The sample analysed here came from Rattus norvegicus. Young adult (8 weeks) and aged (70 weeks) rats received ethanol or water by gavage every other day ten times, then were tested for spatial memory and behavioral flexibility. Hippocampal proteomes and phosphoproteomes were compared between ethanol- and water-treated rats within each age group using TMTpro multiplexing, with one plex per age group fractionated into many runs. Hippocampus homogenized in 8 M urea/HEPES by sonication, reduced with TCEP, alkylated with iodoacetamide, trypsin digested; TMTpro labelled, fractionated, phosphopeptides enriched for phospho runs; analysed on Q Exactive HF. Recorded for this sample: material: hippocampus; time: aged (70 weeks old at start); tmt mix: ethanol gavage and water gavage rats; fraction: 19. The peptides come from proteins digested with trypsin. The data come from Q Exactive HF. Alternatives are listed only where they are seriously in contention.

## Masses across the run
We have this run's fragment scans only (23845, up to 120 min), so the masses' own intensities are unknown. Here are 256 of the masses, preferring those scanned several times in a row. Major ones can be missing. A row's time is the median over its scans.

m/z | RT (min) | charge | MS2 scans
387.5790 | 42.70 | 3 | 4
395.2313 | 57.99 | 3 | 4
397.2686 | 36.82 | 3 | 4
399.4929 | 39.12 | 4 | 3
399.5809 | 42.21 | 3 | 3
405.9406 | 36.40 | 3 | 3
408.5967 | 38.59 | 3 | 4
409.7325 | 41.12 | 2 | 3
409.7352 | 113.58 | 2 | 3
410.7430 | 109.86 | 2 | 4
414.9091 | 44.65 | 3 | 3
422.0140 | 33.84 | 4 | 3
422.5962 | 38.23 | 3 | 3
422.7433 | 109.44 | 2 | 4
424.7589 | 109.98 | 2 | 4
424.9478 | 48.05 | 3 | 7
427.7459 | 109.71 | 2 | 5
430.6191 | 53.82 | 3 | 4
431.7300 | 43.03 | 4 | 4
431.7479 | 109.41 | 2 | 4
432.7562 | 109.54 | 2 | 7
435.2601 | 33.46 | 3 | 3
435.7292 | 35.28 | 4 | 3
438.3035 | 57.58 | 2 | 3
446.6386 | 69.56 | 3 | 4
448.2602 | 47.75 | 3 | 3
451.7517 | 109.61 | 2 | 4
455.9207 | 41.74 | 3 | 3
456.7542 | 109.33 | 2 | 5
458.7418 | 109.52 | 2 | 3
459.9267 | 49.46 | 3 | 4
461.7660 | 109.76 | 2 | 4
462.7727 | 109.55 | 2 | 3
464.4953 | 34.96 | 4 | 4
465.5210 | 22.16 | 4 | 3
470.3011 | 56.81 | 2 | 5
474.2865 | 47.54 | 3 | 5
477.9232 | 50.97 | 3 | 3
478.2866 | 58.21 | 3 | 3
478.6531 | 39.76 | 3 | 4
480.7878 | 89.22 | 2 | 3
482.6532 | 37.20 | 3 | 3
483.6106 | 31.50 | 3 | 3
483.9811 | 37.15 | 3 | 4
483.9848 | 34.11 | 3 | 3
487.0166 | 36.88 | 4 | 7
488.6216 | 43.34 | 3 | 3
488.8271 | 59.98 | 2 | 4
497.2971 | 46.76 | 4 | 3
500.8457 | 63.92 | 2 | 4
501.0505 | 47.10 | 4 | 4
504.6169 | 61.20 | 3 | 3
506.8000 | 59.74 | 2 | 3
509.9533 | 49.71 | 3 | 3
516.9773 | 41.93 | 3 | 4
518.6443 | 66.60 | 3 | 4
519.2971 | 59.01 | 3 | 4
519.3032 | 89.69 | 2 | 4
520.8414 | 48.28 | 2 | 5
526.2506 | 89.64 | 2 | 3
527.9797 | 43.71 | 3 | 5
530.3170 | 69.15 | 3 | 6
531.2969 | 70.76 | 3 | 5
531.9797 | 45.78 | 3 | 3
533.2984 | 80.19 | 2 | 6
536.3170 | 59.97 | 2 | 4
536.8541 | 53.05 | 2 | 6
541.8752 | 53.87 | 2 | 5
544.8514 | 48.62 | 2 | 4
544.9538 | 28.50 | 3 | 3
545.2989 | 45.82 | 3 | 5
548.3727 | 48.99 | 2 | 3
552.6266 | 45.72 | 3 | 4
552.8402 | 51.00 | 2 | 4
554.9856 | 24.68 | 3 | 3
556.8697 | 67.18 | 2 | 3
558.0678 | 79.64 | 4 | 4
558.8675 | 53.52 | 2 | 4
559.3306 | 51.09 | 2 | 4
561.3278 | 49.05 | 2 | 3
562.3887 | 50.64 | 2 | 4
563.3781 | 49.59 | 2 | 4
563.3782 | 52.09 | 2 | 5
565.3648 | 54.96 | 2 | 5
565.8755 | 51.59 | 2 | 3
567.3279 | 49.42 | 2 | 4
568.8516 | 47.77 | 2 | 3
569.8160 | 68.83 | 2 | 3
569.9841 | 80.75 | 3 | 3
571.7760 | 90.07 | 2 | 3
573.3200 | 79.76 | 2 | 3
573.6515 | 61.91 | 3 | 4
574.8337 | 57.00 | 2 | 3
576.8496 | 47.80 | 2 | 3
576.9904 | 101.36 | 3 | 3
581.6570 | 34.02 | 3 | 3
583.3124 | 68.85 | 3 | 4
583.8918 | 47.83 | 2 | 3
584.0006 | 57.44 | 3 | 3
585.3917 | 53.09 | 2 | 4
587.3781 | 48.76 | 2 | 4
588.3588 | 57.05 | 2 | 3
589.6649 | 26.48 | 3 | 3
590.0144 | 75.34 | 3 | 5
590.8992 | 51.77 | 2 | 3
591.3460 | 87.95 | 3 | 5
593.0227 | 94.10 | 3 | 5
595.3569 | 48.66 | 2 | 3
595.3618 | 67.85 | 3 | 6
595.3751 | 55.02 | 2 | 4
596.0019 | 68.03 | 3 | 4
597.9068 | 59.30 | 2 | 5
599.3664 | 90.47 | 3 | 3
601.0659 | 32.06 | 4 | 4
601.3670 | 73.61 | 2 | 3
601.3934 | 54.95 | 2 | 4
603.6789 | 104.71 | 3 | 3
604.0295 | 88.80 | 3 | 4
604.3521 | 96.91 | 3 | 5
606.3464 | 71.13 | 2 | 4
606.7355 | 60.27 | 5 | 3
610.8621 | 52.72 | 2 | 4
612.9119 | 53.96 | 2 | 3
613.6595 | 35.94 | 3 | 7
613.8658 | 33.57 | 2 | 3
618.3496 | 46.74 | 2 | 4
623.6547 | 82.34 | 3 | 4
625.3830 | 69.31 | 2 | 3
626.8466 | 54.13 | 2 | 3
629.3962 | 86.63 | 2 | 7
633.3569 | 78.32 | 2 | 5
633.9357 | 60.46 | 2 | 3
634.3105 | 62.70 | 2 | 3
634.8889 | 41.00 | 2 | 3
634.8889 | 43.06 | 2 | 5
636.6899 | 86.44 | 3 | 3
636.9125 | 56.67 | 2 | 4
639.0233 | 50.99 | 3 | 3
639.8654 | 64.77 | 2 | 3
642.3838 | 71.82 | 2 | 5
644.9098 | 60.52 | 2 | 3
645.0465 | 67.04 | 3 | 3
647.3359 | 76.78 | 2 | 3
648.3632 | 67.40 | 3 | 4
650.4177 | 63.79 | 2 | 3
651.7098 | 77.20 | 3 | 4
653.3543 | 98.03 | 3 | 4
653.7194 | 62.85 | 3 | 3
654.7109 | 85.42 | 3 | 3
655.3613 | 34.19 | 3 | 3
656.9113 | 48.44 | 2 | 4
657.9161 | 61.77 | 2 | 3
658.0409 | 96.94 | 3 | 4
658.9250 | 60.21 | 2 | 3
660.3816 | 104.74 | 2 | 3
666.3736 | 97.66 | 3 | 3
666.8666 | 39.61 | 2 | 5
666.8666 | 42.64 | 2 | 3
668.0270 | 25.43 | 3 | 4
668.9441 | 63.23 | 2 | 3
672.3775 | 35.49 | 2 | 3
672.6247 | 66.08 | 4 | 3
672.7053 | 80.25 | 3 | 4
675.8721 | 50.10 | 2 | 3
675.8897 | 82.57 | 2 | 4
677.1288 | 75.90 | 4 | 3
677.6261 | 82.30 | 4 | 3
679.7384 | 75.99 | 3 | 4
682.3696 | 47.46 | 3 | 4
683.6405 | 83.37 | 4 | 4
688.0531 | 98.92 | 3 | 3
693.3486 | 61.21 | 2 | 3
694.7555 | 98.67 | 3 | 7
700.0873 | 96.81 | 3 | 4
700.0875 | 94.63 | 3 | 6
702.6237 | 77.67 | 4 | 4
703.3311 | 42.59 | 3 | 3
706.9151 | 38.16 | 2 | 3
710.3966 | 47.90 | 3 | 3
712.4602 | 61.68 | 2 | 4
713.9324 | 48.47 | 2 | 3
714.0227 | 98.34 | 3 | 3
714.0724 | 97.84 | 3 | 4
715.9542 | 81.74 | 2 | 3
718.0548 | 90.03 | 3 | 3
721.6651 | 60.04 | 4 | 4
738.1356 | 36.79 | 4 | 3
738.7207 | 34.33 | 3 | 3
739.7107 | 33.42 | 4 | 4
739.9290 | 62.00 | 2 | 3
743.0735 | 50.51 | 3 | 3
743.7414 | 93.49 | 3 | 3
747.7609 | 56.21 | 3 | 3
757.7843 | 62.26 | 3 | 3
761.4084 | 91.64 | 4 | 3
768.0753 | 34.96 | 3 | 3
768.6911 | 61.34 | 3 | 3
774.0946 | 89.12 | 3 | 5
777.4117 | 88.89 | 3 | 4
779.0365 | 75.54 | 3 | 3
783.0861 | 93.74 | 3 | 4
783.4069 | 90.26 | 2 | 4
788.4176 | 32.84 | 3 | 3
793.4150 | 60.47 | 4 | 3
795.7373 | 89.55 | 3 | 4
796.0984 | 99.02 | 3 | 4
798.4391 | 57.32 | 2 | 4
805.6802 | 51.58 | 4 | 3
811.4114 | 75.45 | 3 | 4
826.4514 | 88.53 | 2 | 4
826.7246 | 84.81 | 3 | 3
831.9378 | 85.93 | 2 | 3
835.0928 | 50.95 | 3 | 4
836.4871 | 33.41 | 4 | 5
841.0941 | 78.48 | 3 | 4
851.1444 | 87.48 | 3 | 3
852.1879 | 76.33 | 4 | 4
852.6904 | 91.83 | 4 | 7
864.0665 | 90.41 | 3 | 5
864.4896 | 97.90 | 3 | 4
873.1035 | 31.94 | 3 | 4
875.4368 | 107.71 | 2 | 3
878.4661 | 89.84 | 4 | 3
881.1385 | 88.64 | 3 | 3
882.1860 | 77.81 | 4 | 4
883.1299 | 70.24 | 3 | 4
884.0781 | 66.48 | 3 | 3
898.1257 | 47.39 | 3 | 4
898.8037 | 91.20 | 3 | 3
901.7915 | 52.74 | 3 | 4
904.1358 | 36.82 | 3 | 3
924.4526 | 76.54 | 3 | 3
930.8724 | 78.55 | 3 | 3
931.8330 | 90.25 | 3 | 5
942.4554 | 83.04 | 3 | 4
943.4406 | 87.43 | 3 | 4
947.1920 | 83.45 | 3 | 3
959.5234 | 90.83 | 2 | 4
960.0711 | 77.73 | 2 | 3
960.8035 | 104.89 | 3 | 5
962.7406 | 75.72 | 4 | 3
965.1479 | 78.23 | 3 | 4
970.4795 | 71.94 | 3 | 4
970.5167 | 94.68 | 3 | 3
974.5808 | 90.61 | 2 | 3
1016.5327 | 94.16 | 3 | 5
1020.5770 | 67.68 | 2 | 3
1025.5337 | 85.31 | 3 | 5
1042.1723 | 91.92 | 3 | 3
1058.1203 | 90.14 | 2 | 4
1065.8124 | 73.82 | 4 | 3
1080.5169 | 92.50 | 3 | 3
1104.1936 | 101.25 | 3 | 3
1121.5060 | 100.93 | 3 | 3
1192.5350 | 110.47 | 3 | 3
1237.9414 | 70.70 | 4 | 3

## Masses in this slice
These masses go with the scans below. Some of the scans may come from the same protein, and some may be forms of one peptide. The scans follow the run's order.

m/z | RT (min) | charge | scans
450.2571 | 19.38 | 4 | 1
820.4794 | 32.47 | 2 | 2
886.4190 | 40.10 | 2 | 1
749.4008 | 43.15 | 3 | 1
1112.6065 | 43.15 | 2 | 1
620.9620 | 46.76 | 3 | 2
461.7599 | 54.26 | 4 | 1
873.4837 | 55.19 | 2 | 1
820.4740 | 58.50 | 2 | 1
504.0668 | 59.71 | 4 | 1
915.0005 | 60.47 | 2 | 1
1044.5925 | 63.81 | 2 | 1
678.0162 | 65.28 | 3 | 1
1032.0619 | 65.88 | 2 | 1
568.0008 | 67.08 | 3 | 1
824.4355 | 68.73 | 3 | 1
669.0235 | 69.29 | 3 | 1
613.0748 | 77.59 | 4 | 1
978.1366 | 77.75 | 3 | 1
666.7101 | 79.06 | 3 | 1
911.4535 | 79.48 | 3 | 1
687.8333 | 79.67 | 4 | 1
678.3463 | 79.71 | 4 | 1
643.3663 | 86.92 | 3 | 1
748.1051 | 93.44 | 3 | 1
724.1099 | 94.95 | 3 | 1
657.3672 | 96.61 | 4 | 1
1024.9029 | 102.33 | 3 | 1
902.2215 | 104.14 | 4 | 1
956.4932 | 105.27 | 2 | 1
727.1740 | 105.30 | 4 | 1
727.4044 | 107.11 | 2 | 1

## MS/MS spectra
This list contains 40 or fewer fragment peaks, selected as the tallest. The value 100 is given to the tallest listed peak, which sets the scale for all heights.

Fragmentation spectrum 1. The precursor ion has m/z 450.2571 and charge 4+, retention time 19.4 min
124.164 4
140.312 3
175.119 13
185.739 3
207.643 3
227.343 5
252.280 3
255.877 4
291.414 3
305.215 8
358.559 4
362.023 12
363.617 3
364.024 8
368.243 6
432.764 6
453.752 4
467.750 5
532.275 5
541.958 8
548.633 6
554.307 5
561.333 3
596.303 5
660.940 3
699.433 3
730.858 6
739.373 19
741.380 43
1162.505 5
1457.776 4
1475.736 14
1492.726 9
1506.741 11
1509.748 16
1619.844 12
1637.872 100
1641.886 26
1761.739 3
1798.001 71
Assignments: 175.119 -> y1, 305.215 -> tag ion, 368.243 -> y3++, 432.764 -> y4++, 467.750 -> b5++, 532.275 -> b6++, 554.307 -> y6++, 596.303 -> b7++, 1798.001 -> precursor
Peptide: [TMTpro]-TRENEEQK[TMTpro]R (highly likely, 90%)
From: Glutamate dehydrogenase 1, mitochondrial (Glud1, P10860)

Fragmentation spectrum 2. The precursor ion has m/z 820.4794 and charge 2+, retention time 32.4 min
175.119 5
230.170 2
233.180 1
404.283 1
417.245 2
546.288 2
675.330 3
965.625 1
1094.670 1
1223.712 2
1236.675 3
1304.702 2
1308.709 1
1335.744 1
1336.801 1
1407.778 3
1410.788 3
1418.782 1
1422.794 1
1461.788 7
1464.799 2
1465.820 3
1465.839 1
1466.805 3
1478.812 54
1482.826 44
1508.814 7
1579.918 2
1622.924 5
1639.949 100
Assignments: 175.119 -> y1, 404.283 -> b1, 417.245 -> y3, 546.288 -> y4, 675.330 -> y5, 965.625 -> b3, 1094.670 -> b4, 1223.712 -> b5, 1236.675 -> y7, 1336.801 -> b6, 1465.839 -> b7, 1639.949 -> precursor
Peptide: [TMTpro]-VK[TMTpro]EEEIER (highly likely, 90%)
From: Homer protein homolog 1 (Homer1, Q9Z214)

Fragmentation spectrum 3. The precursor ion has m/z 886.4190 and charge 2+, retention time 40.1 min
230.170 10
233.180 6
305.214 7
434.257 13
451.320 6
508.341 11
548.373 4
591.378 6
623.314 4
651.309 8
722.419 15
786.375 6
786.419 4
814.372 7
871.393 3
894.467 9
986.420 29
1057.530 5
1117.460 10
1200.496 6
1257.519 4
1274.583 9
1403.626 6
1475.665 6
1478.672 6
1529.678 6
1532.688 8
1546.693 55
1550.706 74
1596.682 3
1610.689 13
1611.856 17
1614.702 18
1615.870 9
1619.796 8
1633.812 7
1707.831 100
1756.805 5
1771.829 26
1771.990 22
Assignments: 305.214 -> tag ion, 434.257 -> b1, 451.320 -> y1, 508.341 -> y2, 591.378 -> y3-CH4SO, 623.314 -> a3, 651.309 -> b3, 722.419 -> y4-CH4SO, 786.375 -> a4, 786.419 -> y4, 814.372 -> b4, 871.393 -> b5, 894.467 -> y6-CH4SO, 986.420 -> b6, 1057.530 -> y7-CH4SO, 1117.460 -> b7, 1200.496 -> b8-CH4SO, 1257.519 -> b9-CH4SO, 1274.583 -> y9-CH4SO, 1771.829 -> precursor
Peptide: [TMTpro]-EGC[Carbamidomethyl]YGDMM[Oxidation]GK[TMTpro] (highly likely, 95%)
From: Versican core protein (Vcan, D4A8Y6)

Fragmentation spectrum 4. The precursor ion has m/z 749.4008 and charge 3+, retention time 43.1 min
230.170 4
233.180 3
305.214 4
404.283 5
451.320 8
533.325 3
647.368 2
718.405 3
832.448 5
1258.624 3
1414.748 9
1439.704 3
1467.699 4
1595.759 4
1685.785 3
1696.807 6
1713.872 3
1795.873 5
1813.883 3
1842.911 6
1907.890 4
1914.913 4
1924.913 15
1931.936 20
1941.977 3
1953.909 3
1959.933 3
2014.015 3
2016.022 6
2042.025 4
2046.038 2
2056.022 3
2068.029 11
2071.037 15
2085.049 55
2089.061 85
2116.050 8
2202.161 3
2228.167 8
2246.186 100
Assignments: 305.214 -> tag ion, 404.283 -> b1, 451.320 -> y1, 533.325 -> b2, 647.368 -> b3, 718.405 -> b4, 832.448 -> b5, 1414.748 -> y10, 1439.704 -> a11, 1467.699 -> b11, 1595.759 -> b12, 1696.807 -> b13, 1713.872 -> y13, 1795.873 -> b14, 1842.911 -> y14, 2246.186 -> precursor
Peptide: [TMTpro]-VENANPTANTEQTVK[TMTpro] with a sodium ion in place of a proton (+21.982 Da) (unlocalised) (about even, 40%); else none of these (about even, 60%)
From: Leucine-rich repeat-containing protein 7 (Lrrc7, P70587), if the peptide is right

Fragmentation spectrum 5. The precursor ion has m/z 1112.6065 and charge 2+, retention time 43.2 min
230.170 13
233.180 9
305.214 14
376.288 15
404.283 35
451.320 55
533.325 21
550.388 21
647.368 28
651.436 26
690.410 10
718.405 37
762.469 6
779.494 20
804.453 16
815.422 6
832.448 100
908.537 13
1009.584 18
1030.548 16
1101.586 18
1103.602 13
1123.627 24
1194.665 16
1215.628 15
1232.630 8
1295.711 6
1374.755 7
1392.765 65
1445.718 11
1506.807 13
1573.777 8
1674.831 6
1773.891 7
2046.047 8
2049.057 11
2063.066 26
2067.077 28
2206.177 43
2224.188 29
Assignments: 305.214 -> tag ion, 376.288 -> a1, 404.283 -> b1, 451.320 -> y1, 533.325 -> b2, 550.388 -> y2, 647.368 -> b3, 651.436 -> y3, 690.410 -> a4, 718.405 -> b4, 762.469 -> y4-NH3, 779.494 -> y4, 804.453 -> a5, 815.422 -> b5-NH3, 832.448 -> b5, 908.537 -> y5, 1009.584 -> y6, 1030.548 -> b7, 1101.586 -> b8, 1103.602 -> precursor-H2O++, 1123.627 -> y7, 1194.665 -> y8, 1215.628 -> b9, 1295.711 -> y9, 1374.755 -> y10-H2O, 1392.765 -> y10, 1445.718 -> b11, 1506.807 -> y11, 1573.777 -> b12, 1674.831 -> b13, 1773.891 -> b14
Peptide: [TMTpro]-VENANPTANTEQTVK[TMTpro] (almost certain, 99%)
From: Leucine-rich repeat-containing protein 7 (Lrrc7, P70587)

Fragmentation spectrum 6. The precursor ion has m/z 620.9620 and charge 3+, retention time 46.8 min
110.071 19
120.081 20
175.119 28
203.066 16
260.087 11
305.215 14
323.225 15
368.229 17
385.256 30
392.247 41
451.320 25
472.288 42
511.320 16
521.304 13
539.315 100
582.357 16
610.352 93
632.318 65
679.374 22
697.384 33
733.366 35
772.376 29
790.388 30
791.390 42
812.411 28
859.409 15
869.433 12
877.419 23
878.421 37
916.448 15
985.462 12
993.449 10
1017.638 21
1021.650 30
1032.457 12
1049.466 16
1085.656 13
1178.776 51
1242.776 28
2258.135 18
Assignments: 120.081 -> F immonium, 175.119 -> y1, 203.066 -> int. SD, 260.087 -> int. SDG, 305.215 -> tag ion, 368.229 -> y3-NH3, 385.256 -> y3, 392.247 -> b1, 472.288 -> y4, 511.320 -> a2, 521.304 -> b2-H2O, 539.315 -> b2, 582.357 -> a3, 610.352 -> b3, 632.318 -> y5, 679.374 -> b4-H2O, 697.384 -> b4, 733.366 -> y6, 772.376 -> y7-H2O, 790.388 -> y7, 812.411 -> b5, 859.409 -> y8-H2O, 869.433 -> b6, 877.419 -> y8, 1049.466 -> y10
Peptide: [TMTpro]-SFASDGDSGTC[Carbamidomethyl]SPLR (almost certain, 99%)
From: Alpha-adducin (Add1, Q63028)

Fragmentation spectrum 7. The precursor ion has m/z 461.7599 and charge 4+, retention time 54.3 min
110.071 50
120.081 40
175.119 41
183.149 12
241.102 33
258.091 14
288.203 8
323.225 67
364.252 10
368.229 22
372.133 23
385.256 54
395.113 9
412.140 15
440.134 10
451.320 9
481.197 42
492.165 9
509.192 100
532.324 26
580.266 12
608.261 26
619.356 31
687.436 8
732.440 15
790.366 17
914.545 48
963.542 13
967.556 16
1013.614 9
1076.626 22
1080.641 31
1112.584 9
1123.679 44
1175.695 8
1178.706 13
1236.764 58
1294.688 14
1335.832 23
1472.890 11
Assignments: 110.071 -> H immonium, 120.081 -> F immonium, 175.119 -> y1, 288.203 -> y2, 368.229 -> y3-NH3, 385.256 -> y3, 412.140 -> int. C[Carbamidomethyl]NH, 532.324 -> y4, 619.356 -> y5, 732.440 -> y6, 914.545 -> y8-H2O, 1013.614 -> y9-H2O, 1112.584 -> b7, 1294.688 -> b9-H2O
Peptide: [TMTpro]-PC[Carbamidomethyl]NHVLSLSFPIR (almost certain, 99%)
From: Glutamate dehydrogenase 1, mitochondrial (Glud1, P10860)

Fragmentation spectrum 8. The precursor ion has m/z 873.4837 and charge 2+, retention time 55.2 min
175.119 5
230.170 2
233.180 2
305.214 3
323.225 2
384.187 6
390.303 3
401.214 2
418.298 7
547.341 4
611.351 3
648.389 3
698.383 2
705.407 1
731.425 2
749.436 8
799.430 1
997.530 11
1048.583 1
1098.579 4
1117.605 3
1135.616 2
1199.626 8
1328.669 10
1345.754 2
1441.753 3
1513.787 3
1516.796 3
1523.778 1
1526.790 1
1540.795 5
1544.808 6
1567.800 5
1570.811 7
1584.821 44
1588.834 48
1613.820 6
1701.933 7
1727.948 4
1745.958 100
Assignments: 175.119 -> y1, 305.214 -> tag ion, 384.187 -> y3-NH3, 390.303 -> a1, 401.214 -> y3, 418.298 -> b1, 547.341 -> b2, 611.351 -> y5, 648.389 -> b3, 698.383 -> y6, 731.425 -> b4-H2O, 749.436 -> b4, 799.430 -> y7, 997.530 -> y9, 1048.583 -> b7, 1098.579 -> y10, 1117.605 -> b8-H2O, 1135.616 -> b8, 1199.626 -> y11, 1328.669 -> y12, 1345.754 -> b10, 1745.958 -> precursor
Peptide: [TMTpro]-LETTPTTSPLPER (almost certain, 99%)
From: Leucine-rich repeat-containing protein 7 (Lrrc7, P70587)

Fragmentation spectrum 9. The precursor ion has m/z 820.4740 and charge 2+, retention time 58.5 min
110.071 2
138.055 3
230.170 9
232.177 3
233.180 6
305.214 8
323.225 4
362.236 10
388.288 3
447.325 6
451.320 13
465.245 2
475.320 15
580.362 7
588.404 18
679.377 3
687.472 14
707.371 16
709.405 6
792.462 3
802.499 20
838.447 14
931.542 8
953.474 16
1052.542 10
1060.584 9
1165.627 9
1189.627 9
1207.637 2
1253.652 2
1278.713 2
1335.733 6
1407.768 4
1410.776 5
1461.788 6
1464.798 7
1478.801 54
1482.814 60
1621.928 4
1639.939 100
Assignments: 305.214 -> tag ion, 362.236 -> b1, 447.325 -> a2, 451.320 -> y1, 475.320 -> b2, 580.362 -> y2, 588.404 -> b3, 687.472 -> b4, 709.405 -> y3, 802.499 -> b5, 838.447 -> y4, 931.542 -> b6, 953.474 -> y5, 1052.542 -> y6, 1060.584 -> b7, 1165.627 -> y7, 1189.627 -> b8, 1278.713 -> y8, 1639.939 -> precursor
Peptide: [TMTpro]-GILVDEEEK[TMTpro] (almost certain, 99%)
From: Alpha-adducin (Add1, Q63028)

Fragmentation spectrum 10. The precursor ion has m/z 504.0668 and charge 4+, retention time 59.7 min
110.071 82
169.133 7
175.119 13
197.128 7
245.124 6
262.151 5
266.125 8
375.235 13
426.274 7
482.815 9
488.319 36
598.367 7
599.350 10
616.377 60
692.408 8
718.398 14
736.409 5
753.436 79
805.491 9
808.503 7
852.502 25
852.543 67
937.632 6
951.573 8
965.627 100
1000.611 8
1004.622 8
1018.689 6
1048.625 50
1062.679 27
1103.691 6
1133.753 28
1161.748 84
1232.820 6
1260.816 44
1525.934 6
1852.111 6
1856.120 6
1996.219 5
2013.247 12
Assignments: 110.071 -> H immonium, 169.133 -> int. PV-CO, 175.119 -> y1, 197.128 -> int. PV, 245.124 -> y2-NH3, 262.151 -> y2, 266.125 -> int. HQ, 375.235 -> y3, 488.319 -> y4, 598.367 -> y5-H2O, 599.350 -> y5-NH3, 616.377 -> y5, 736.409 -> y6-NH3, 753.436 -> y6, 852.502 -> y7, 852.543 -> b2, 937.632 -> a3, 951.573 -> y8, 965.627 -> b3, 1048.625 -> y9, 1062.679 -> b4, 1133.753 -> a5, 1161.748 -> b5, 1232.820 -> a6, 1260.816 -> b6, 1525.934 -> b8, 2013.247 -> precursor
Peptide: [TMTpro]-K[TMTpro]DIPVVHQLLSR (almost certain, 99%)
From: Glycylpeptide N-tetradecanoyltransferase 1 (Nmt1, Q8K1Q0)

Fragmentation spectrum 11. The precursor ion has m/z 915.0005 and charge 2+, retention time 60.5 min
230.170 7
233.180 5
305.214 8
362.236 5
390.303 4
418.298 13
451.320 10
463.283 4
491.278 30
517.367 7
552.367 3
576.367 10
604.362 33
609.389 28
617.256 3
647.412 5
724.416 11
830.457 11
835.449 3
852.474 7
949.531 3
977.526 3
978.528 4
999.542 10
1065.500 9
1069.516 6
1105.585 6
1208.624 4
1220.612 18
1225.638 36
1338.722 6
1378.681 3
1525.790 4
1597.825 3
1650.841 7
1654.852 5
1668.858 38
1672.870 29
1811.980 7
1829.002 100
Assignments: 305.214 -> tag ion, 362.236 -> b1, 451.320 -> y1, 463.283 -> a2, 491.278 -> b2, 552.367 -> y2, 576.367 -> a3, 604.362 -> b3, 609.389 -> y3, 617.256 -> int. PEFQD, 724.416 -> y4, 830.457 -> b5, 835.449 -> y5-NH3, 852.474 -> y5, 949.531 -> a6, 977.526 -> b6, 999.542 -> y6, 1105.585 -> b7, 1220.612 -> b8, 1225.638 -> y8, 1338.722 -> y9, 1378.681 -> b10, 1829.002 -> precursor
Peptide: [TMTpro]-GELPEFQDGTK[TMTpro] (almost certain, 99%)
From: AH receptor-interacting protein (Aip, Q5FWY5)

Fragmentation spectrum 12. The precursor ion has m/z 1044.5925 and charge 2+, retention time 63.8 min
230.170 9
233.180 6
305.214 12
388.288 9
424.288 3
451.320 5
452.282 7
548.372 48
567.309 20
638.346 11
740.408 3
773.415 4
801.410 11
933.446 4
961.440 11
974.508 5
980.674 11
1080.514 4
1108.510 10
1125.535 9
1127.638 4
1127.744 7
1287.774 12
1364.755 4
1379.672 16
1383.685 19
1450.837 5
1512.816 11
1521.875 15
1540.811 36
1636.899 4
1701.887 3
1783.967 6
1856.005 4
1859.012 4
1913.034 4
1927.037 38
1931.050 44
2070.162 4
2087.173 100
Assignments: 305.214 -> tag ion, 424.288 -> a1, 451.320 -> y1, 452.282 -> b1, 548.372 -> y2, 567.309 -> b2, 638.346 -> b3, 740.408 -> int. C[Carbamidomethyl]FK[TMTpro], 773.415 -> a4, 801.410 -> b4, 933.446 -> a5, 961.440 -> b5, 980.674 -> y3, 1080.514 -> a6, 1108.510 -> b6, 1127.744 -> y4, 1287.774 -> y5, 1450.837 -> y6, 1512.816 -> a7, 1521.875 -> y7, 1540.811 -> b7, 1636.899 -> y8
Peptide: [TMTpro]-FDAYC[Carbamidomethyl]FK[TMTpro]PK[TMTpro] (almost certain, 99%)
From: Versican core protein (Vcan, D4A8Y6)

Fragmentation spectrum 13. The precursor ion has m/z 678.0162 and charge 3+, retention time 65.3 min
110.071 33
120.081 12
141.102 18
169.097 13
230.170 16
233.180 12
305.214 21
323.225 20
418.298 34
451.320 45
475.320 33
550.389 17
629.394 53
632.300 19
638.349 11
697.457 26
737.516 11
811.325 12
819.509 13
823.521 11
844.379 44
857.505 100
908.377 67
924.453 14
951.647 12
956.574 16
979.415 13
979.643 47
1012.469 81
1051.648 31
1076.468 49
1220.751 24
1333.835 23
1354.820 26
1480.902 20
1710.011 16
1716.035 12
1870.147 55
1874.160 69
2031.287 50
Assignments: 305.214 -> tag ion, 418.298 -> b1, 475.320 -> b2, 629.394 -> b4, 632.300 -> y6-CH4SO, 811.325 -> y7, 844.379 -> y8-CH4SO, 857.505 -> b6, 908.377 -> y8, 956.574 -> b7, 979.415 -> y9, 1012.469 -> y10-CH4SO, 1076.468 -> y10
Peptide: [TMTpro]-IGPGIDVPAPDM[Oxidation]STGER (almost certain, 98%)
From: Glutamate dehydrogenase 1, mitochondrial (Glud1, P10860)

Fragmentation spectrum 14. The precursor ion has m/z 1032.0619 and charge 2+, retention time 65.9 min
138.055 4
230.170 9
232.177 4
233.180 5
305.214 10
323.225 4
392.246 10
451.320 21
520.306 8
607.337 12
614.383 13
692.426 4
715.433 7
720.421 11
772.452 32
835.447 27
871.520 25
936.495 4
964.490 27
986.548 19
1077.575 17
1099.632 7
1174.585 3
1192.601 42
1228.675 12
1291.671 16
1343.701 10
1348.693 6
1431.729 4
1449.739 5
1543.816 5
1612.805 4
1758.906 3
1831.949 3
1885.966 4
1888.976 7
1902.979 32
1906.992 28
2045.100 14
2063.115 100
Assignments: 305.214 -> tag ion, 392.246 -> b1, 451.320 -> y1, 520.306 -> b2, 607.337 -> b3, 614.383 -> y2, 692.426 -> a4, 715.433 -> y3, 720.421 -> b4, 772.452 -> y4, 835.447 -> b5, 871.520 -> y5, 936.495 -> a6, 964.490 -> b6, 986.548 -> y6, 1077.575 -> b7, 1099.632 -> y7, 1174.585 -> b8-H2O, 1192.601 -> b8, 1228.675 -> y8, 1291.671 -> b9, 1343.701 -> y9, 1348.693 -> b10, 1431.729 -> b11-H2O, 1449.739 -> b11, 1543.816 -> y11, 1612.805 -> b12, 2063.115 -> precursor
Peptide: [TMTpro]-SQSIDEIDVGTYK[TMTpro] (almost certain, 99%)
From: Leucine-rich repeat-containing protein 7 (Lrrc7, P70587)

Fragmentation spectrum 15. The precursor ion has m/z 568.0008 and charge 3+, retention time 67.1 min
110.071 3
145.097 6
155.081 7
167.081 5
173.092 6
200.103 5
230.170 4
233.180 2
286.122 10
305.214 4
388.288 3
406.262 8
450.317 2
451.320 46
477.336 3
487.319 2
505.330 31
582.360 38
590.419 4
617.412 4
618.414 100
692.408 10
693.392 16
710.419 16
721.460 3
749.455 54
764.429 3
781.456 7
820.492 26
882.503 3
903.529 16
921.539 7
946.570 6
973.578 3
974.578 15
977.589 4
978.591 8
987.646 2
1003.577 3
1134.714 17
Assignments: 145.097 -> int. AT-CO, 155.081 -> int. AT-H2O, 173.092 -> int. AT, 200.103 -> int. AQ, 305.214 -> tag ion, 406.262 -> b1, 451.320 -> y1, 477.336 -> a2, 487.319 -> b2-H2O, 505.330 -> b2, 582.360 -> y2, 590.419 -> a3, 618.414 -> b3, 692.408 -> y3-H2O, 693.392 -> y3-NH3, 710.419 -> y3, 721.460 -> a4, 749.455 -> b4, 764.429 -> y4-NH3, 781.456 -> y4, 820.492 -> b5, 882.503 -> y5, 903.529 -> b6-H2O, 921.539 -> b6
Peptide: [TMTpro]-TVLMATAQMK[TMTpro] (almost certain, 99%)
From: Dedicator of cytokinesis 10 (Dock10, A0ABK0KZN9)

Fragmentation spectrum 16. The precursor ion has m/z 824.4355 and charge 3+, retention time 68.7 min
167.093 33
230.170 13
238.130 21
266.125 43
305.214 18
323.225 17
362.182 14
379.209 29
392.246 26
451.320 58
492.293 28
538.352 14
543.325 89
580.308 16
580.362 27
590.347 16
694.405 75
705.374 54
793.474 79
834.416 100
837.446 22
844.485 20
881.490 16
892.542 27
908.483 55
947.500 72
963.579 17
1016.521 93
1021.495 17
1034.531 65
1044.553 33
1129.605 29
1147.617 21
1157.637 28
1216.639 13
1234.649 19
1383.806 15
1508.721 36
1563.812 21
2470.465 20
Assignments: 305.214 -> tag ion, 543.325 -> y5, 580.308 -> b2, 837.446 -> b5, 844.485 -> b6-CH4SO, 908.483 -> b6, 1563.812 -> y15
Peptide: [TMTpro]-QM[Oxidation]LSGAPPALENGNIDPGTLR (about even, 60%); else none of these (about even, 40%)
From: Dedicator of cytokinesis 10 (Dock10, A0ABK0KZN9), if the peptide is right

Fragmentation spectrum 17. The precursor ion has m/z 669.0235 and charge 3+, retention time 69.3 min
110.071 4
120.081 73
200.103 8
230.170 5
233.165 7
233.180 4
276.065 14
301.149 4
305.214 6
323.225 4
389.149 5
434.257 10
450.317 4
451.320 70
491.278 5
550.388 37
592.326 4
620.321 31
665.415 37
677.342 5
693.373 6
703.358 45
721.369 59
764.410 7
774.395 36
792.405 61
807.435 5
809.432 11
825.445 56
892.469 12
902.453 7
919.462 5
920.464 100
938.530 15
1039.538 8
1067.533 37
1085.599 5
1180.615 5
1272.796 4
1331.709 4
Assignments: 120.081 -> F immonium, 200.103 -> int. AQ, 276.065 -> int. C[Carbamidomethyl]D, 301.149 -> int. TAQ, 305.214 -> tag ion, 389.149 -> int. LC[Carbamidomethyl]D, 434.257 -> b1, 451.320 -> y1, 491.278 -> b2, 550.388 -> y2, 592.326 -> a3, 620.321 -> b3, 665.415 -> y3, 693.373 -> y9++, 703.358 -> b4-H2O, 721.369 -> b4, 764.410 -> a5, 774.395 -> b5-H2O, 792.405 -> b5, 807.435 -> y4-H2O, 825.445 -> y4, 892.469 -> a6, 902.453 -> b6-H2O, 920.464 -> b6, 938.530 -> y5, 1039.538 -> a7, 1067.533 -> b7, 1085.599 -> y6, 1180.615 -> b8
Peptide: [TMTpro]-EGETAQFLC[Carbamidomethyl]DVK[TMTpro] (almost certain, 99%)
From: AH receptor-interacting protein (Aip, Q5FWY5)

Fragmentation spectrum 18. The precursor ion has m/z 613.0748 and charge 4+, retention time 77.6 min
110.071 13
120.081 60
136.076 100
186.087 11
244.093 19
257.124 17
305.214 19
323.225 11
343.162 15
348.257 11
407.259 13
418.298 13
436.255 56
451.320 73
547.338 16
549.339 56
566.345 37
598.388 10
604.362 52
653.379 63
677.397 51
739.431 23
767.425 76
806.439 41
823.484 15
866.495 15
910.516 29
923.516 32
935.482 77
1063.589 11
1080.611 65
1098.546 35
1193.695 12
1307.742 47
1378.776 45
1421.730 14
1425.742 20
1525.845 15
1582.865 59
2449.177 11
Assignments: 136.076 -> Y immonium, 244.093 -> int. DQ, 305.214 -> tag ion, 343.162 -> int. VDQ, 436.255 -> b1, 451.320 -> y1, 549.339 -> b2, 566.345 -> y2, 653.379 -> y3, 677.397 -> b3, 806.439 -> b4, 823.484 -> y5, 910.516 -> y6, 935.482 -> b5, 1098.546 -> b6
Peptide: [TMTpro]-MIQEEYVDQVSGLSDK[TMTpro] (almost certain, 99%)
From: Glutamate receptor ionotropic, NMDA 2B (Grin2b, Q00960)

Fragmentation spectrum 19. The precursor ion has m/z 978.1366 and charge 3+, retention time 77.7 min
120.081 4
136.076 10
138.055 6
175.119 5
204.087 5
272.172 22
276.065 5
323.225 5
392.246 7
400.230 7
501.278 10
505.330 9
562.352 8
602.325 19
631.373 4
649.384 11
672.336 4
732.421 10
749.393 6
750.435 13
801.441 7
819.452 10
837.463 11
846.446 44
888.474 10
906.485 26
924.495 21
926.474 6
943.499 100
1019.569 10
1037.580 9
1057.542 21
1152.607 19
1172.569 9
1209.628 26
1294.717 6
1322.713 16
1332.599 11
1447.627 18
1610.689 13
Assignments: 120.081 -> F immonium, 136.076 -> Y immonium, 175.119 -> y1, 272.172 -> y2, 276.065 -> int. DC[Carbamidomethyl], 392.246 -> b1, 400.230 -> y3, 501.278 -> y4, 505.330 -> b2, 562.352 -> b3, 602.325 -> y5, 631.373 -> b4-H2O, 649.384 -> b4, 672.336 -> int. PPFTTQ, 732.421 -> b5-H2O, 749.393 -> y6, 750.435 -> b5, 819.452 -> b6-H2O, 837.463 -> b6, 846.446 -> y7, 906.485 -> b7-H2O, 924.495 -> b7, 926.474 -> y8-NH3, 943.499 -> y8, 1019.569 -> b8-H2O, 1037.580 -> b8, 1057.542 -> y9, 1152.607 -> b9, 1172.569 -> y10, 1209.628 -> b10, 1294.717 -> a11, 1322.713 -> b11, 1332.599 -> y11, 1447.627 -> y12, 1610.689 -> y13
Peptide: [TMTpro]-SIGSTSSIDGLYDC[Carbamidomethyl]DNPPFTTQPR (almost certain, 99%)
From: Glutamate receptor ionotropic, NMDA 2B (Grin2b, Q00960)

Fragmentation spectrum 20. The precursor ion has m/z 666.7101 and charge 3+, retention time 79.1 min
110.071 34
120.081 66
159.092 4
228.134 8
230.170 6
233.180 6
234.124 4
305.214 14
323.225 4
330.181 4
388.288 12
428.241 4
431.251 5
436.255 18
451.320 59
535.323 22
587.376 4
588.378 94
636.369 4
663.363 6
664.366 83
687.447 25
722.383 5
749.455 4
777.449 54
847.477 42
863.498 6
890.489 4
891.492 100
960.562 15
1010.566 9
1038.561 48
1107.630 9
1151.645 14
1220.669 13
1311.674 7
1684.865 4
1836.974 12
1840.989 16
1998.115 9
Assignments: 110.071 -> H immonium, 120.081 -> F immonium, 228.134 -> int. IN, 305.214 -> tag ion, 436.255 -> b1, 451.320 -> y1, 535.323 -> b2, 588.378 -> y2, 636.369 -> a3, 664.366 -> b3, 687.447 -> y3, 749.455 -> a4, 777.449 -> b4, 847.477 -> y4, 863.498 -> a5, 891.492 -> b5, 960.562 -> y5, 1010.566 -> a6, 1038.561 -> b6, 1107.630 -> y6, 1151.645 -> b7, 1311.674 -> b8, 1998.115 -> precursor
Peptide: [TMTpro]-MVEINFLC[Carbamidomethyl]VHK[TMTpro] (almost certain, 99%)
From: Glycylpeptide N-tetradecanoyltransferase 1 (Nmt1, Q8K1Q0)

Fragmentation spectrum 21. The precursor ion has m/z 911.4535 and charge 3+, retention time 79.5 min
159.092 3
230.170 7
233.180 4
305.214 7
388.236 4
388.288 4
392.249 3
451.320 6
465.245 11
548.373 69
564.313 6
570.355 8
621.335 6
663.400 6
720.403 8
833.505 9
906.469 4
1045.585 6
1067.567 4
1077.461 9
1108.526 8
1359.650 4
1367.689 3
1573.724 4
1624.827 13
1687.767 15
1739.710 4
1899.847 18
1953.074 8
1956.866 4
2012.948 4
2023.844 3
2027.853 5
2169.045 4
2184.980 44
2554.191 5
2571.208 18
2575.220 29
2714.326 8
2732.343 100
Assignments: no assignments
Peptide: not identified

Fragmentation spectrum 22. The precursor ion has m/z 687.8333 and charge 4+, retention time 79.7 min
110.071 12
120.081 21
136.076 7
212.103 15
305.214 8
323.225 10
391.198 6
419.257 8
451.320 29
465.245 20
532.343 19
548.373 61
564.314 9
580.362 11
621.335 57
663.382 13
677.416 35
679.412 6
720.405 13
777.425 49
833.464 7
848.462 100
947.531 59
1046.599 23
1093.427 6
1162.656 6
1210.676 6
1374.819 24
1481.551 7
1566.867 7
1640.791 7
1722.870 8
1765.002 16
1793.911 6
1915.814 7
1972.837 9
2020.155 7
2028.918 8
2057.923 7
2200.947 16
Assignments: 305.214 -> tag ion, 451.320 -> y1, 465.245 -> b1, 548.373 -> y2, 564.314 -> b2, 621.335 -> b3, 720.405 -> b4, 777.425 -> b5, 1640.791 -> y12, 1915.814 -> b15, 1972.837 -> b16, 2028.918 -> y16, 2200.947 -> b18
Peptide: [TMTpro]-C[Carbamidomethyl]VGVGESDGSIWNPDGIDPK[TMTpro] plus a calcium ion in place of two protons (+37.947 Da), site not determined (highly likely, 90%)
From: Glutamate dehydrogenase 1, mitochondrial (Glud1, P10860)

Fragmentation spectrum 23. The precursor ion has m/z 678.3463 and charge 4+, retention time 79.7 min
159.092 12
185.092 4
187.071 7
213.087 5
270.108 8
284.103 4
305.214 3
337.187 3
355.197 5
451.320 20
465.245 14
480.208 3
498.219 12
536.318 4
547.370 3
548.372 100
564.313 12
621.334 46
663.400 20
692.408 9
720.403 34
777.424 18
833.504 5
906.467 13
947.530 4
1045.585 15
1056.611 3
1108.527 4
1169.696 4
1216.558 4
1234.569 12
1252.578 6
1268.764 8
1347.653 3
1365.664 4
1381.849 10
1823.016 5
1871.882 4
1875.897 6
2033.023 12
Against scan 22, the neutral mass is about 37.95 Da lighter. Shared peaks include scan 22's b1, b2, b3, b4, b5, y1 and y2.
Assignments: 159.092 -> W immonium, 185.092 -> int. PD-CO, 187.071 -> int. GE, 213.087 -> int. PD, 270.108 -> int. PDG, 305.214 -> tag ion, 451.320 -> y1, 465.245 -> b1, 498.219 -> int. PDGID, 536.318 -> a2, 548.372 -> y2, 564.313 -> b2, 621.334 -> b3, 663.400 -> y3, 692.408 -> a4, 720.403 -> b4, 777.424 -> b5, 833.504 -> y5, 906.467 -> b6, 1045.585 -> y7, 1108.527 -> b8, 1234.569 -> b10-H2O, 1252.578 -> b10, 1347.653 -> b11-H2O, 1365.664 -> b11
Peptide: [TMTpro]-C[Carbamidomethyl]VGVGESDGSIWNPDGIDPK[TMTpro] (almost certain, 99%)
From: Glutamate dehydrogenase 1, mitochondrial (Glud1, P10860)

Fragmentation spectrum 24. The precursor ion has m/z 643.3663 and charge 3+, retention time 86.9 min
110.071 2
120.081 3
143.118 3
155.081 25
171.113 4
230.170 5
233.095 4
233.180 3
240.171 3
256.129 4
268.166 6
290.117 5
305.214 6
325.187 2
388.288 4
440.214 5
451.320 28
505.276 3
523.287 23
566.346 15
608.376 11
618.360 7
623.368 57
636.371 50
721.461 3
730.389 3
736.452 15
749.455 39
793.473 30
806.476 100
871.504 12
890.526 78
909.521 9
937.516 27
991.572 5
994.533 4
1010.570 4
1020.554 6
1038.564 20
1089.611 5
Assignments: 143.118 -> int. LG-CO, 155.081 -> int. PG, 171.113 -> int. LG, 233.095 -> int. MT, 256.129 -> int. TPG, 268.166 -> int. PGL, 290.117 -> int. GMT, 305.214 -> tag ion, 325.187 -> int. PGLG, 440.214 -> int. PGLGD, 451.320 -> y1, 505.276 -> b2-H2O, 523.287 -> b2, 566.346 -> y2, 608.376 -> a3, 618.360 -> b3-H2O, 623.368 -> y3, 636.371 -> b3, 721.461 -> a4, 736.452 -> y4, 749.455 -> b4, 793.473 -> y5, 806.476 -> b5, 890.526 -> y6, 909.521 -> a6, 937.516 -> b6, 991.572 -> y7, 1010.570 -> a7, 1020.554 -> b7-H2O, 1038.564 -> b7
Peptide: [TMTpro]-MSILGMTPGLGDK[TMTpro] (almost certain, 99%)
From: Glutamate dehydrogenase 1, mitochondrial (Glud1, P10860)

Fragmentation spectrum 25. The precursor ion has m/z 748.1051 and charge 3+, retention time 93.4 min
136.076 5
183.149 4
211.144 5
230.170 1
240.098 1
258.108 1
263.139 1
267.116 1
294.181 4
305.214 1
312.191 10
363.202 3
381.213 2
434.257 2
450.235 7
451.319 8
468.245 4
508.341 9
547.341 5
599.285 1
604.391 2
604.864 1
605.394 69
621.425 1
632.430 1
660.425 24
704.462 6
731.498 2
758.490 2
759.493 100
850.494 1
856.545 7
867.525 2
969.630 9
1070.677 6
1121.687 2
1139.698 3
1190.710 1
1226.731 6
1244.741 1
Assignments: 136.076 -> Y immonium, 183.149 -> int. PL-CO, 211.144 -> int. PL, 263.139 -> int. YV, 294.181 -> int. PLT-H2O, 305.214 -> tag ion, 312.191 -> int. PLT, 434.257 -> b1, 451.319 -> y1, 508.341 -> y2, 547.341 -> b2, 605.394 -> y3, 632.430 -> a3, 660.425 -> b3, 704.462 -> y4, 731.498 -> a4, 759.493 -> b4, 850.494 -> y5-NH3, 856.545 -> b5, 867.525 -> y5, 969.630 -> b6, 1070.677 -> b7, 1139.698 -> b8-H2O, 1226.731 -> b9-H2O, 1244.741 -> b9
Peptide: [TMTpro]-ELLVPLTSSMYVPGK[TMTpro] (almost certain, 99%)
From: Prefoldin subunit 5 (Pfdn5_predicted, A6KCU4)

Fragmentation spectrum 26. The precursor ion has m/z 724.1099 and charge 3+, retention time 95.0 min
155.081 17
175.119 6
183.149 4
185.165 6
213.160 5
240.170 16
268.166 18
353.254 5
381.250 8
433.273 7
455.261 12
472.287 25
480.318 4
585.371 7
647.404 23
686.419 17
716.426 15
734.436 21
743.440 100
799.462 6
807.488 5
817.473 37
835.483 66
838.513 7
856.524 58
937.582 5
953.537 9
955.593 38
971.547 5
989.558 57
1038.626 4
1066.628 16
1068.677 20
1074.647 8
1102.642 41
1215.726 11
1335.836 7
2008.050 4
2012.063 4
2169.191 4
Assignments: 155.081 -> int. PG, 175.119 -> y1, 185.165 -> int. IV-CO, 213.160 -> int. IV, 268.166 -> int. PGI, 381.250 -> int. PGII, 433.273 -> b1, 455.261 -> y4-NH3, 472.287 -> y4, 480.318 -> int. PGIIV, 585.371 -> y5, 647.404 -> b3, 686.419 -> y6, 716.426 -> b4-H2O, 734.436 -> b4, 743.440 -> y7, 807.488 -> a5, 817.473 -> b5-H2O, 835.483 -> b5, 838.513 -> y8-H2O, 856.524 -> y8, 937.582 -> y9-H2O, 955.593 -> y9, 971.547 -> b7-H2O, 989.558 -> b7, 1068.677 -> y10, 1074.647 -> a8, 1102.642 -> b8, 1215.726 -> b9, 1335.836 -> y13
Peptide: [TMTpro]-QTLSTPGIIVLGTIPISR (almost certain, 99%)
From: Nucleoside-triphosphatase, cancer-related (Ntpcr, A0A8I6GIM3)

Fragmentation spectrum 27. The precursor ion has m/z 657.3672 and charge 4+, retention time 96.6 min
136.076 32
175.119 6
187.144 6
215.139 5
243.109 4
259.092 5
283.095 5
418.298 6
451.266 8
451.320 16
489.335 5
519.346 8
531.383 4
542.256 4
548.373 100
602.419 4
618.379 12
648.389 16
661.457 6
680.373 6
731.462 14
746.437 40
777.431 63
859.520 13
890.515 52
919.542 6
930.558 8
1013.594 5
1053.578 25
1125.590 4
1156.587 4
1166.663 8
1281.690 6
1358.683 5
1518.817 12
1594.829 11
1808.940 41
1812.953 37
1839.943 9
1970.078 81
Assignments: 136.076 -> Y immonium, 243.109 -> int. NQ, 259.092 -> int. EE, 451.266 -> y5-H2O++, 451.320 -> y1, 519.346 -> b2, 548.373 -> y2, 648.389 -> b3, 661.457 -> y3, 777.431 -> b4, 890.515 -> b5, 919.542 -> y5, 1053.578 -> b6, 1166.663 -> b7, 1281.690 -> b8, 1594.829 -> b11
Peptide: [TMTpro]-TLEELYLDANQIEELPK[TMTpro] (almost certain, 99%)
From: Leucine-rich repeat-containing protein 7 (Lrrc7, P70587)

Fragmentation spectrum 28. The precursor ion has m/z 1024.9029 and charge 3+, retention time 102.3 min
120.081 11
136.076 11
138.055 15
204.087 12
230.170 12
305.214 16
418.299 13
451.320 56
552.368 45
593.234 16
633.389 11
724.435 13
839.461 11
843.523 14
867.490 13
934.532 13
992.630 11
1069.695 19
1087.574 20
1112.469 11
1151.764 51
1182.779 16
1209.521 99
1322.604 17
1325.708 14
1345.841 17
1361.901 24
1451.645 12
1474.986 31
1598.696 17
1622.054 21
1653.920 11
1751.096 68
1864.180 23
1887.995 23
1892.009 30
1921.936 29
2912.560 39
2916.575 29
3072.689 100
Assignments: 120.081 -> F immonium, 305.214 -> tag ion, 593.234 -> y4, 1112.469 -> y9, 1151.764 -> b5, 1209.521 -> y10, 1322.604 -> y11, 1325.708 -> y20-NH3++, 1361.901 -> b7, 1451.645 -> y12, 1474.986 -> b8, 1622.054 -> b9, 1751.096 -> b10, 1864.180 -> b11, 1921.936 -> y16, 3072.689 -> precursor
Peptide: [TMTpro]-TLSLK[TMTpro]PLLFEIPGFLSDEEC[Carbamidomethyl]R (highly likely, 90%)
From: Transmembrane prolyl 4-hydroxylase (P4htm, A6I372)

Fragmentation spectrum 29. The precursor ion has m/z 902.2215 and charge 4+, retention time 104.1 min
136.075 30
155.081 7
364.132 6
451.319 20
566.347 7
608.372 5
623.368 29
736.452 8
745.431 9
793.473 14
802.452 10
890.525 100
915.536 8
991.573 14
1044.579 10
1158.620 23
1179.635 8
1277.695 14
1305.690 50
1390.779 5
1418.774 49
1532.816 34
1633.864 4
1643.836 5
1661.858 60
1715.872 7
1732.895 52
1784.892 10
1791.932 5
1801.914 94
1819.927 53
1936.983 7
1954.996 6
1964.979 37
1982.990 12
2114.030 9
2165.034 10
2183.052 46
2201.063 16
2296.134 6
Against scan 24, the neutral mass is about 1677.78 Da heavier. Recurring here: scan 24's y1, y2, y3, y4, y5, y6 and y7. Moved by the same mass: that scan's b2 to 2201.063 (b17 here).
Assignments: 136.075 -> Y immonium, 155.081 -> int. PG, 451.319 -> y1, 566.347 -> y2, 608.372 -> b3, 623.368 -> y3, 736.452 -> y4, 745.431 -> b4, 793.473 -> y5, 802.452 -> b5, 890.525 -> y6, 915.536 -> b6, 991.573 -> y7, 1044.579 -> b7, 1158.620 -> b8, 1179.635 -> y9, 1277.695 -> a9, 1305.690 -> b9, 1390.779 -> a10, 1418.774 -> b10, 1532.816 -> b11, 1633.864 -> a12, 1643.836 -> b12-H2O, 1661.858 -> b12, 1715.872 -> b13-NH3, 1732.895 -> b13, 1791.932 -> a14, 1801.914 -> b14-H2O, 1819.927 -> b14, 1954.996 -> a15, 1964.979 -> b15-H2O, 1982.990 -> b15, 2114.030 -> b16, 2183.052 -> b17-H2O, 2201.063 -> b17, 2296.134 -> b18-H2O
Peptide: [TMTpro]-GVFHGIENFINEASYMSILGMTPGLGDK[TMTpro] (almost certain, 99%)
From: Glutamate dehydrogenase 1, mitochondrial (Glud1, P10860)

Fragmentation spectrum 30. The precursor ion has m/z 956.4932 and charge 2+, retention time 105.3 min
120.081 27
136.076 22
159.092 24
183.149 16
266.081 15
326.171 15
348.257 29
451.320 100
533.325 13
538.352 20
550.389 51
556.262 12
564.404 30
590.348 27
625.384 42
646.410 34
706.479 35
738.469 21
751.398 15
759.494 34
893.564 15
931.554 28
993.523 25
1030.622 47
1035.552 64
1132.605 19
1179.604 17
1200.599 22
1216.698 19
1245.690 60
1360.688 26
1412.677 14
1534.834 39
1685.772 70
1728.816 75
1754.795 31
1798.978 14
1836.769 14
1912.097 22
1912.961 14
Assignments: no assignments
Peptide: no confident match

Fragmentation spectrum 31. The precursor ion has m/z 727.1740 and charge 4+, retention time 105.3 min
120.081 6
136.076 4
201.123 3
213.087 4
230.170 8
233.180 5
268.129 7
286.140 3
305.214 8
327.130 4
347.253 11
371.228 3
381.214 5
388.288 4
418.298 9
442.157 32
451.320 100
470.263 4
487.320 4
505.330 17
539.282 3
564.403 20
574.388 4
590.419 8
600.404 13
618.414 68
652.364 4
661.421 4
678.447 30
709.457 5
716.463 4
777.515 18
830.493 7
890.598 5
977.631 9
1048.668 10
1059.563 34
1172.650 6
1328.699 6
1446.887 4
Assignments: 201.123 -> int. SI, 213.087 -> int. PD, 268.129 -> int. PTS-H2O, 286.140 -> int. PTS, 305.214 -> tag ion, 327.130 -> int. PDN, 371.228 -> int. ASLV, 418.298 -> b1, 442.157 -> int. PDND, 451.320 -> y1, 470.263 -> int. PTSIA, 487.320 -> b2-H2O, 505.330 -> b2, 564.403 -> y2, 590.419 -> a3, 600.404 -> b3-H2O, 618.414 -> b3, 661.421 -> y3-NH3, 678.447 -> y3, 777.515 -> y4, 830.493 -> b5, 890.598 -> y5, 977.631 -> y6, 1048.668 -> y7, 1059.563 -> b7, 1172.650 -> b8, 1328.699 -> b10-H2O, 1446.887 -> y11
Peptide: [TMTpro]-LSIPDNDLSSLPTSIASLVNLK[TMTpro] (almost certain, 99%)
From: Leucine-rich repeat-containing protein 7 (Lrrc7, P70587)

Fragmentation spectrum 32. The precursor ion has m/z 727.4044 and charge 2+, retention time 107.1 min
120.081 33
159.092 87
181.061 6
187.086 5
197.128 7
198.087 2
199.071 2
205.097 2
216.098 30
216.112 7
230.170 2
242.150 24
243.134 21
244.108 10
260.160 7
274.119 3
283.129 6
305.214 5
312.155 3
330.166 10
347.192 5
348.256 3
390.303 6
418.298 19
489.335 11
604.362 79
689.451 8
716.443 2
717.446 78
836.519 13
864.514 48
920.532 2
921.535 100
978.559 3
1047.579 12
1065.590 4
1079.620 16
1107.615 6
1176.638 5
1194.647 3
Assignments: 120.081 -> F immonium, 159.092 -> W immonium, 198.087 -> int. SQ-H2O, 205.097 -> int. FG, 216.098 -> int. SQ, 216.112 -> int. GW-CO, 242.150 -> y2-H2O, 243.134 -> y2-NH3, 244.108 -> int. GW, 260.160 -> y2, 274.119 -> int. WS, 305.214 -> tag ion, 330.166 -> y3-NH3, 347.192 -> y3, 390.303 -> a1, 418.298 -> b1, 489.335 -> b2, 604.362 -> b3, 689.451 -> a4, 717.446 -> b4, 836.519 -> a5, 864.514 -> b5, 921.535 -> b6, 1079.620 -> a7, 1107.615 -> b7, 1176.638 -> b8-H2O, 1194.647 -> b8
Peptide: [TMTpro]-LADLFGWSQL (almost certain, 99%)
From: Alpha-adducin (Add1, Q63028)

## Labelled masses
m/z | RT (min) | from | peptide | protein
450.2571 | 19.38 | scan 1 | [TMTpro]-TRENEEQK[TMTpro]R | Glud1
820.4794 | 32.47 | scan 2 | [TMTpro]-VK[TMTpro]EEEIER | Homer1
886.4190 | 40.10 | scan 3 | [TMTpro]-EGC[Carbamidomethyl]YGDMM[Oxidation]GK[TMTpro] | Vcan
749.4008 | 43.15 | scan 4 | [TMTpro]-VENANPTANTEQTVK[TMTpro], carrying a sodium ion in place of a proton (+21.982 Da) at an undetermined site (only a guess) | Lrrc7, if the peptide is right
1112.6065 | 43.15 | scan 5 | [TMTpro]-VENANPTANTEQTVK[TMTpro] | Lrrc7
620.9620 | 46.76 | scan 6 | [TMTpro]-SFASDGDSGTC[Carbamidomethyl]SPLR | Add1
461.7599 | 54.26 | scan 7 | [TMTpro]-PC[Carbamidomethyl]NHVLSLSFPIR | Glud1
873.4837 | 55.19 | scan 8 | [TMTpro]-LETTPTTSPLPER | Lrrc7
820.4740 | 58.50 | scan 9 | [TMTpro]-GILVDEEEK[TMTpro] | Add1
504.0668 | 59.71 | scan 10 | [TMTpro]-K[TMTpro]DIPVVHQLLSR | Nmt1
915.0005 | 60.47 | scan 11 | [TMTpro]-GELPEFQDGTK[TMTpro] | Aip
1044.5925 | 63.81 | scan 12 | [TMTpro]-FDAYC[Carbamidomethyl]FK[TMTpro]PK[TMTpro] | Vcan
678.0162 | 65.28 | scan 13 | [TMTpro]-IGPGIDVPAPDM[Oxidation]STGER | Glud1
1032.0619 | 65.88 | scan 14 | [TMTpro]-SQSIDEIDVGTYK[TMTpro] | Lrrc7
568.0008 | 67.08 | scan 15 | [TMTpro]-TVLMATAQMK[TMTpro] | Dock10
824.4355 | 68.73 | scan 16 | [TMTpro]-QM[Oxidation]LSGAPPALENGNIDPGTLR (uncertain) | Dock10, if the peptide is right
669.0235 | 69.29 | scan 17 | [TMTpro]-EGETAQFLC[Carbamidomethyl]DVK[TMTpro] | Aip
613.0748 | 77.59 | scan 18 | [TMTpro]-MIQEEYVDQVSGLSDK[TMTpro] | Grin2b
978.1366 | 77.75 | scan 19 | [TMTpro]-SIGSTSSIDGLYDC[Carbamidomethyl]DNPPFTTQPR | Grin2b
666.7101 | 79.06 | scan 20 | [TMTpro]-MVEINFLC[Carbamidomethyl]VHK[TMTpro] | Nmt1
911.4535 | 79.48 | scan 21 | unlabelled | -
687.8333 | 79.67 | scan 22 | [TMTpro]-C[Carbamidomethyl]VGVGESDGSIWNPDGIDPK[TMTpro], carrying a calcium ion in place of two protons (+37.947 Da) at an undetermined site | Glud1
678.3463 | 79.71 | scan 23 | [TMTpro]-C[Carbamidomethyl]VGVGESDGSIWNPDGIDPK[TMTpro] | Glud1
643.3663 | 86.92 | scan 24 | [TMTpro]-MSILGMTPGLGDK[TMTpro] | Glud1
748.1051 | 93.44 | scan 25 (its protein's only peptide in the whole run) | [TMTpro]-ELLVPLTSSMYVPGK[TMTpro] | Prefoldin subunit 5 (A6KCU4) (rests on one peptide)
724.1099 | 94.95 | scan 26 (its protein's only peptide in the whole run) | [TMTpro]-QTLSTPGIIVLGTIPISR | Ntpcr (rests on one peptide)
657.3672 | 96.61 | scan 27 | [TMTpro]-TLEELYLDANQIEELPK[TMTpro] | Lrrc7
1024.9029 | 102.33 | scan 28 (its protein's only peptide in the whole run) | [TMTpro]-TLSLK[TMTpro]PLLFEIPGFLSDEEC[Carbamidomethyl]R | P4htm (rests on one peptide)
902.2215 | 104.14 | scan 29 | [TMTpro]-GVFHGIENFINEASYMSILGMTPGLGDK[TMTpro] | Glud1
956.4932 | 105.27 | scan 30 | unlabelled | -
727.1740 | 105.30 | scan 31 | [TMTpro]-LSIPDNDLSSLPTSIASLVNLK[TMTpro] | Lrrc7
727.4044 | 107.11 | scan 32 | [TMTpro]-LADLFGWSQL | Add1

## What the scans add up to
- Scans 1, 7, 13, 22, 23, 24 and 29: 6 peptides of Glutamate dehydrogenase 1, mitochondrial (Glud1, P10860). These scans cover residues 91-99, 111-123, 215-231, 275-302 and 327-346 of its 558 residues.
- Scans 3 and 12: 2 peptides of Versican core protein (Vcan, D4A8Y6). These scans cover residues 215-224 and 341-349 of its 3357 residues.
- Scans 5, 8, 14, 27 and 31: 5 peptides of Leucine-rich repeat-containing protein 7 (Lrrc7, P70587). These scans cover residues 47-63, 74-95, 596-610, 862-874 and 947-959 of its 1490 residues. Scan 4 may belong here too.
- Scans 6, 9 and 32: 3 peptides of Alpha-adducin (Add1, Q63028). These scans cover residues 155-164, 275-283 and 420-434 of its 735 residues.
- Scans 10 and 20: 2 peptides of Glycylpeptide N-tetradecanoyltransferase 1 (Nmt1, Q8K1Q0). These scans cover residues 242-252 and 344-355 of its 496 residues.
- Scans 11 and 17: 2 peptides of AH receptor-interacting protein (Aip, Q5FWY5). These scans cover residues 23-33 and 82-93 of its 330 residues.
- Scans 18 and 19: 2 peptides of Glutamate receptor ionotropic, NMDA 2B (Grin2b, Q00960). These scans cover residues 654-669 and 993-1016 of its 1482 residues.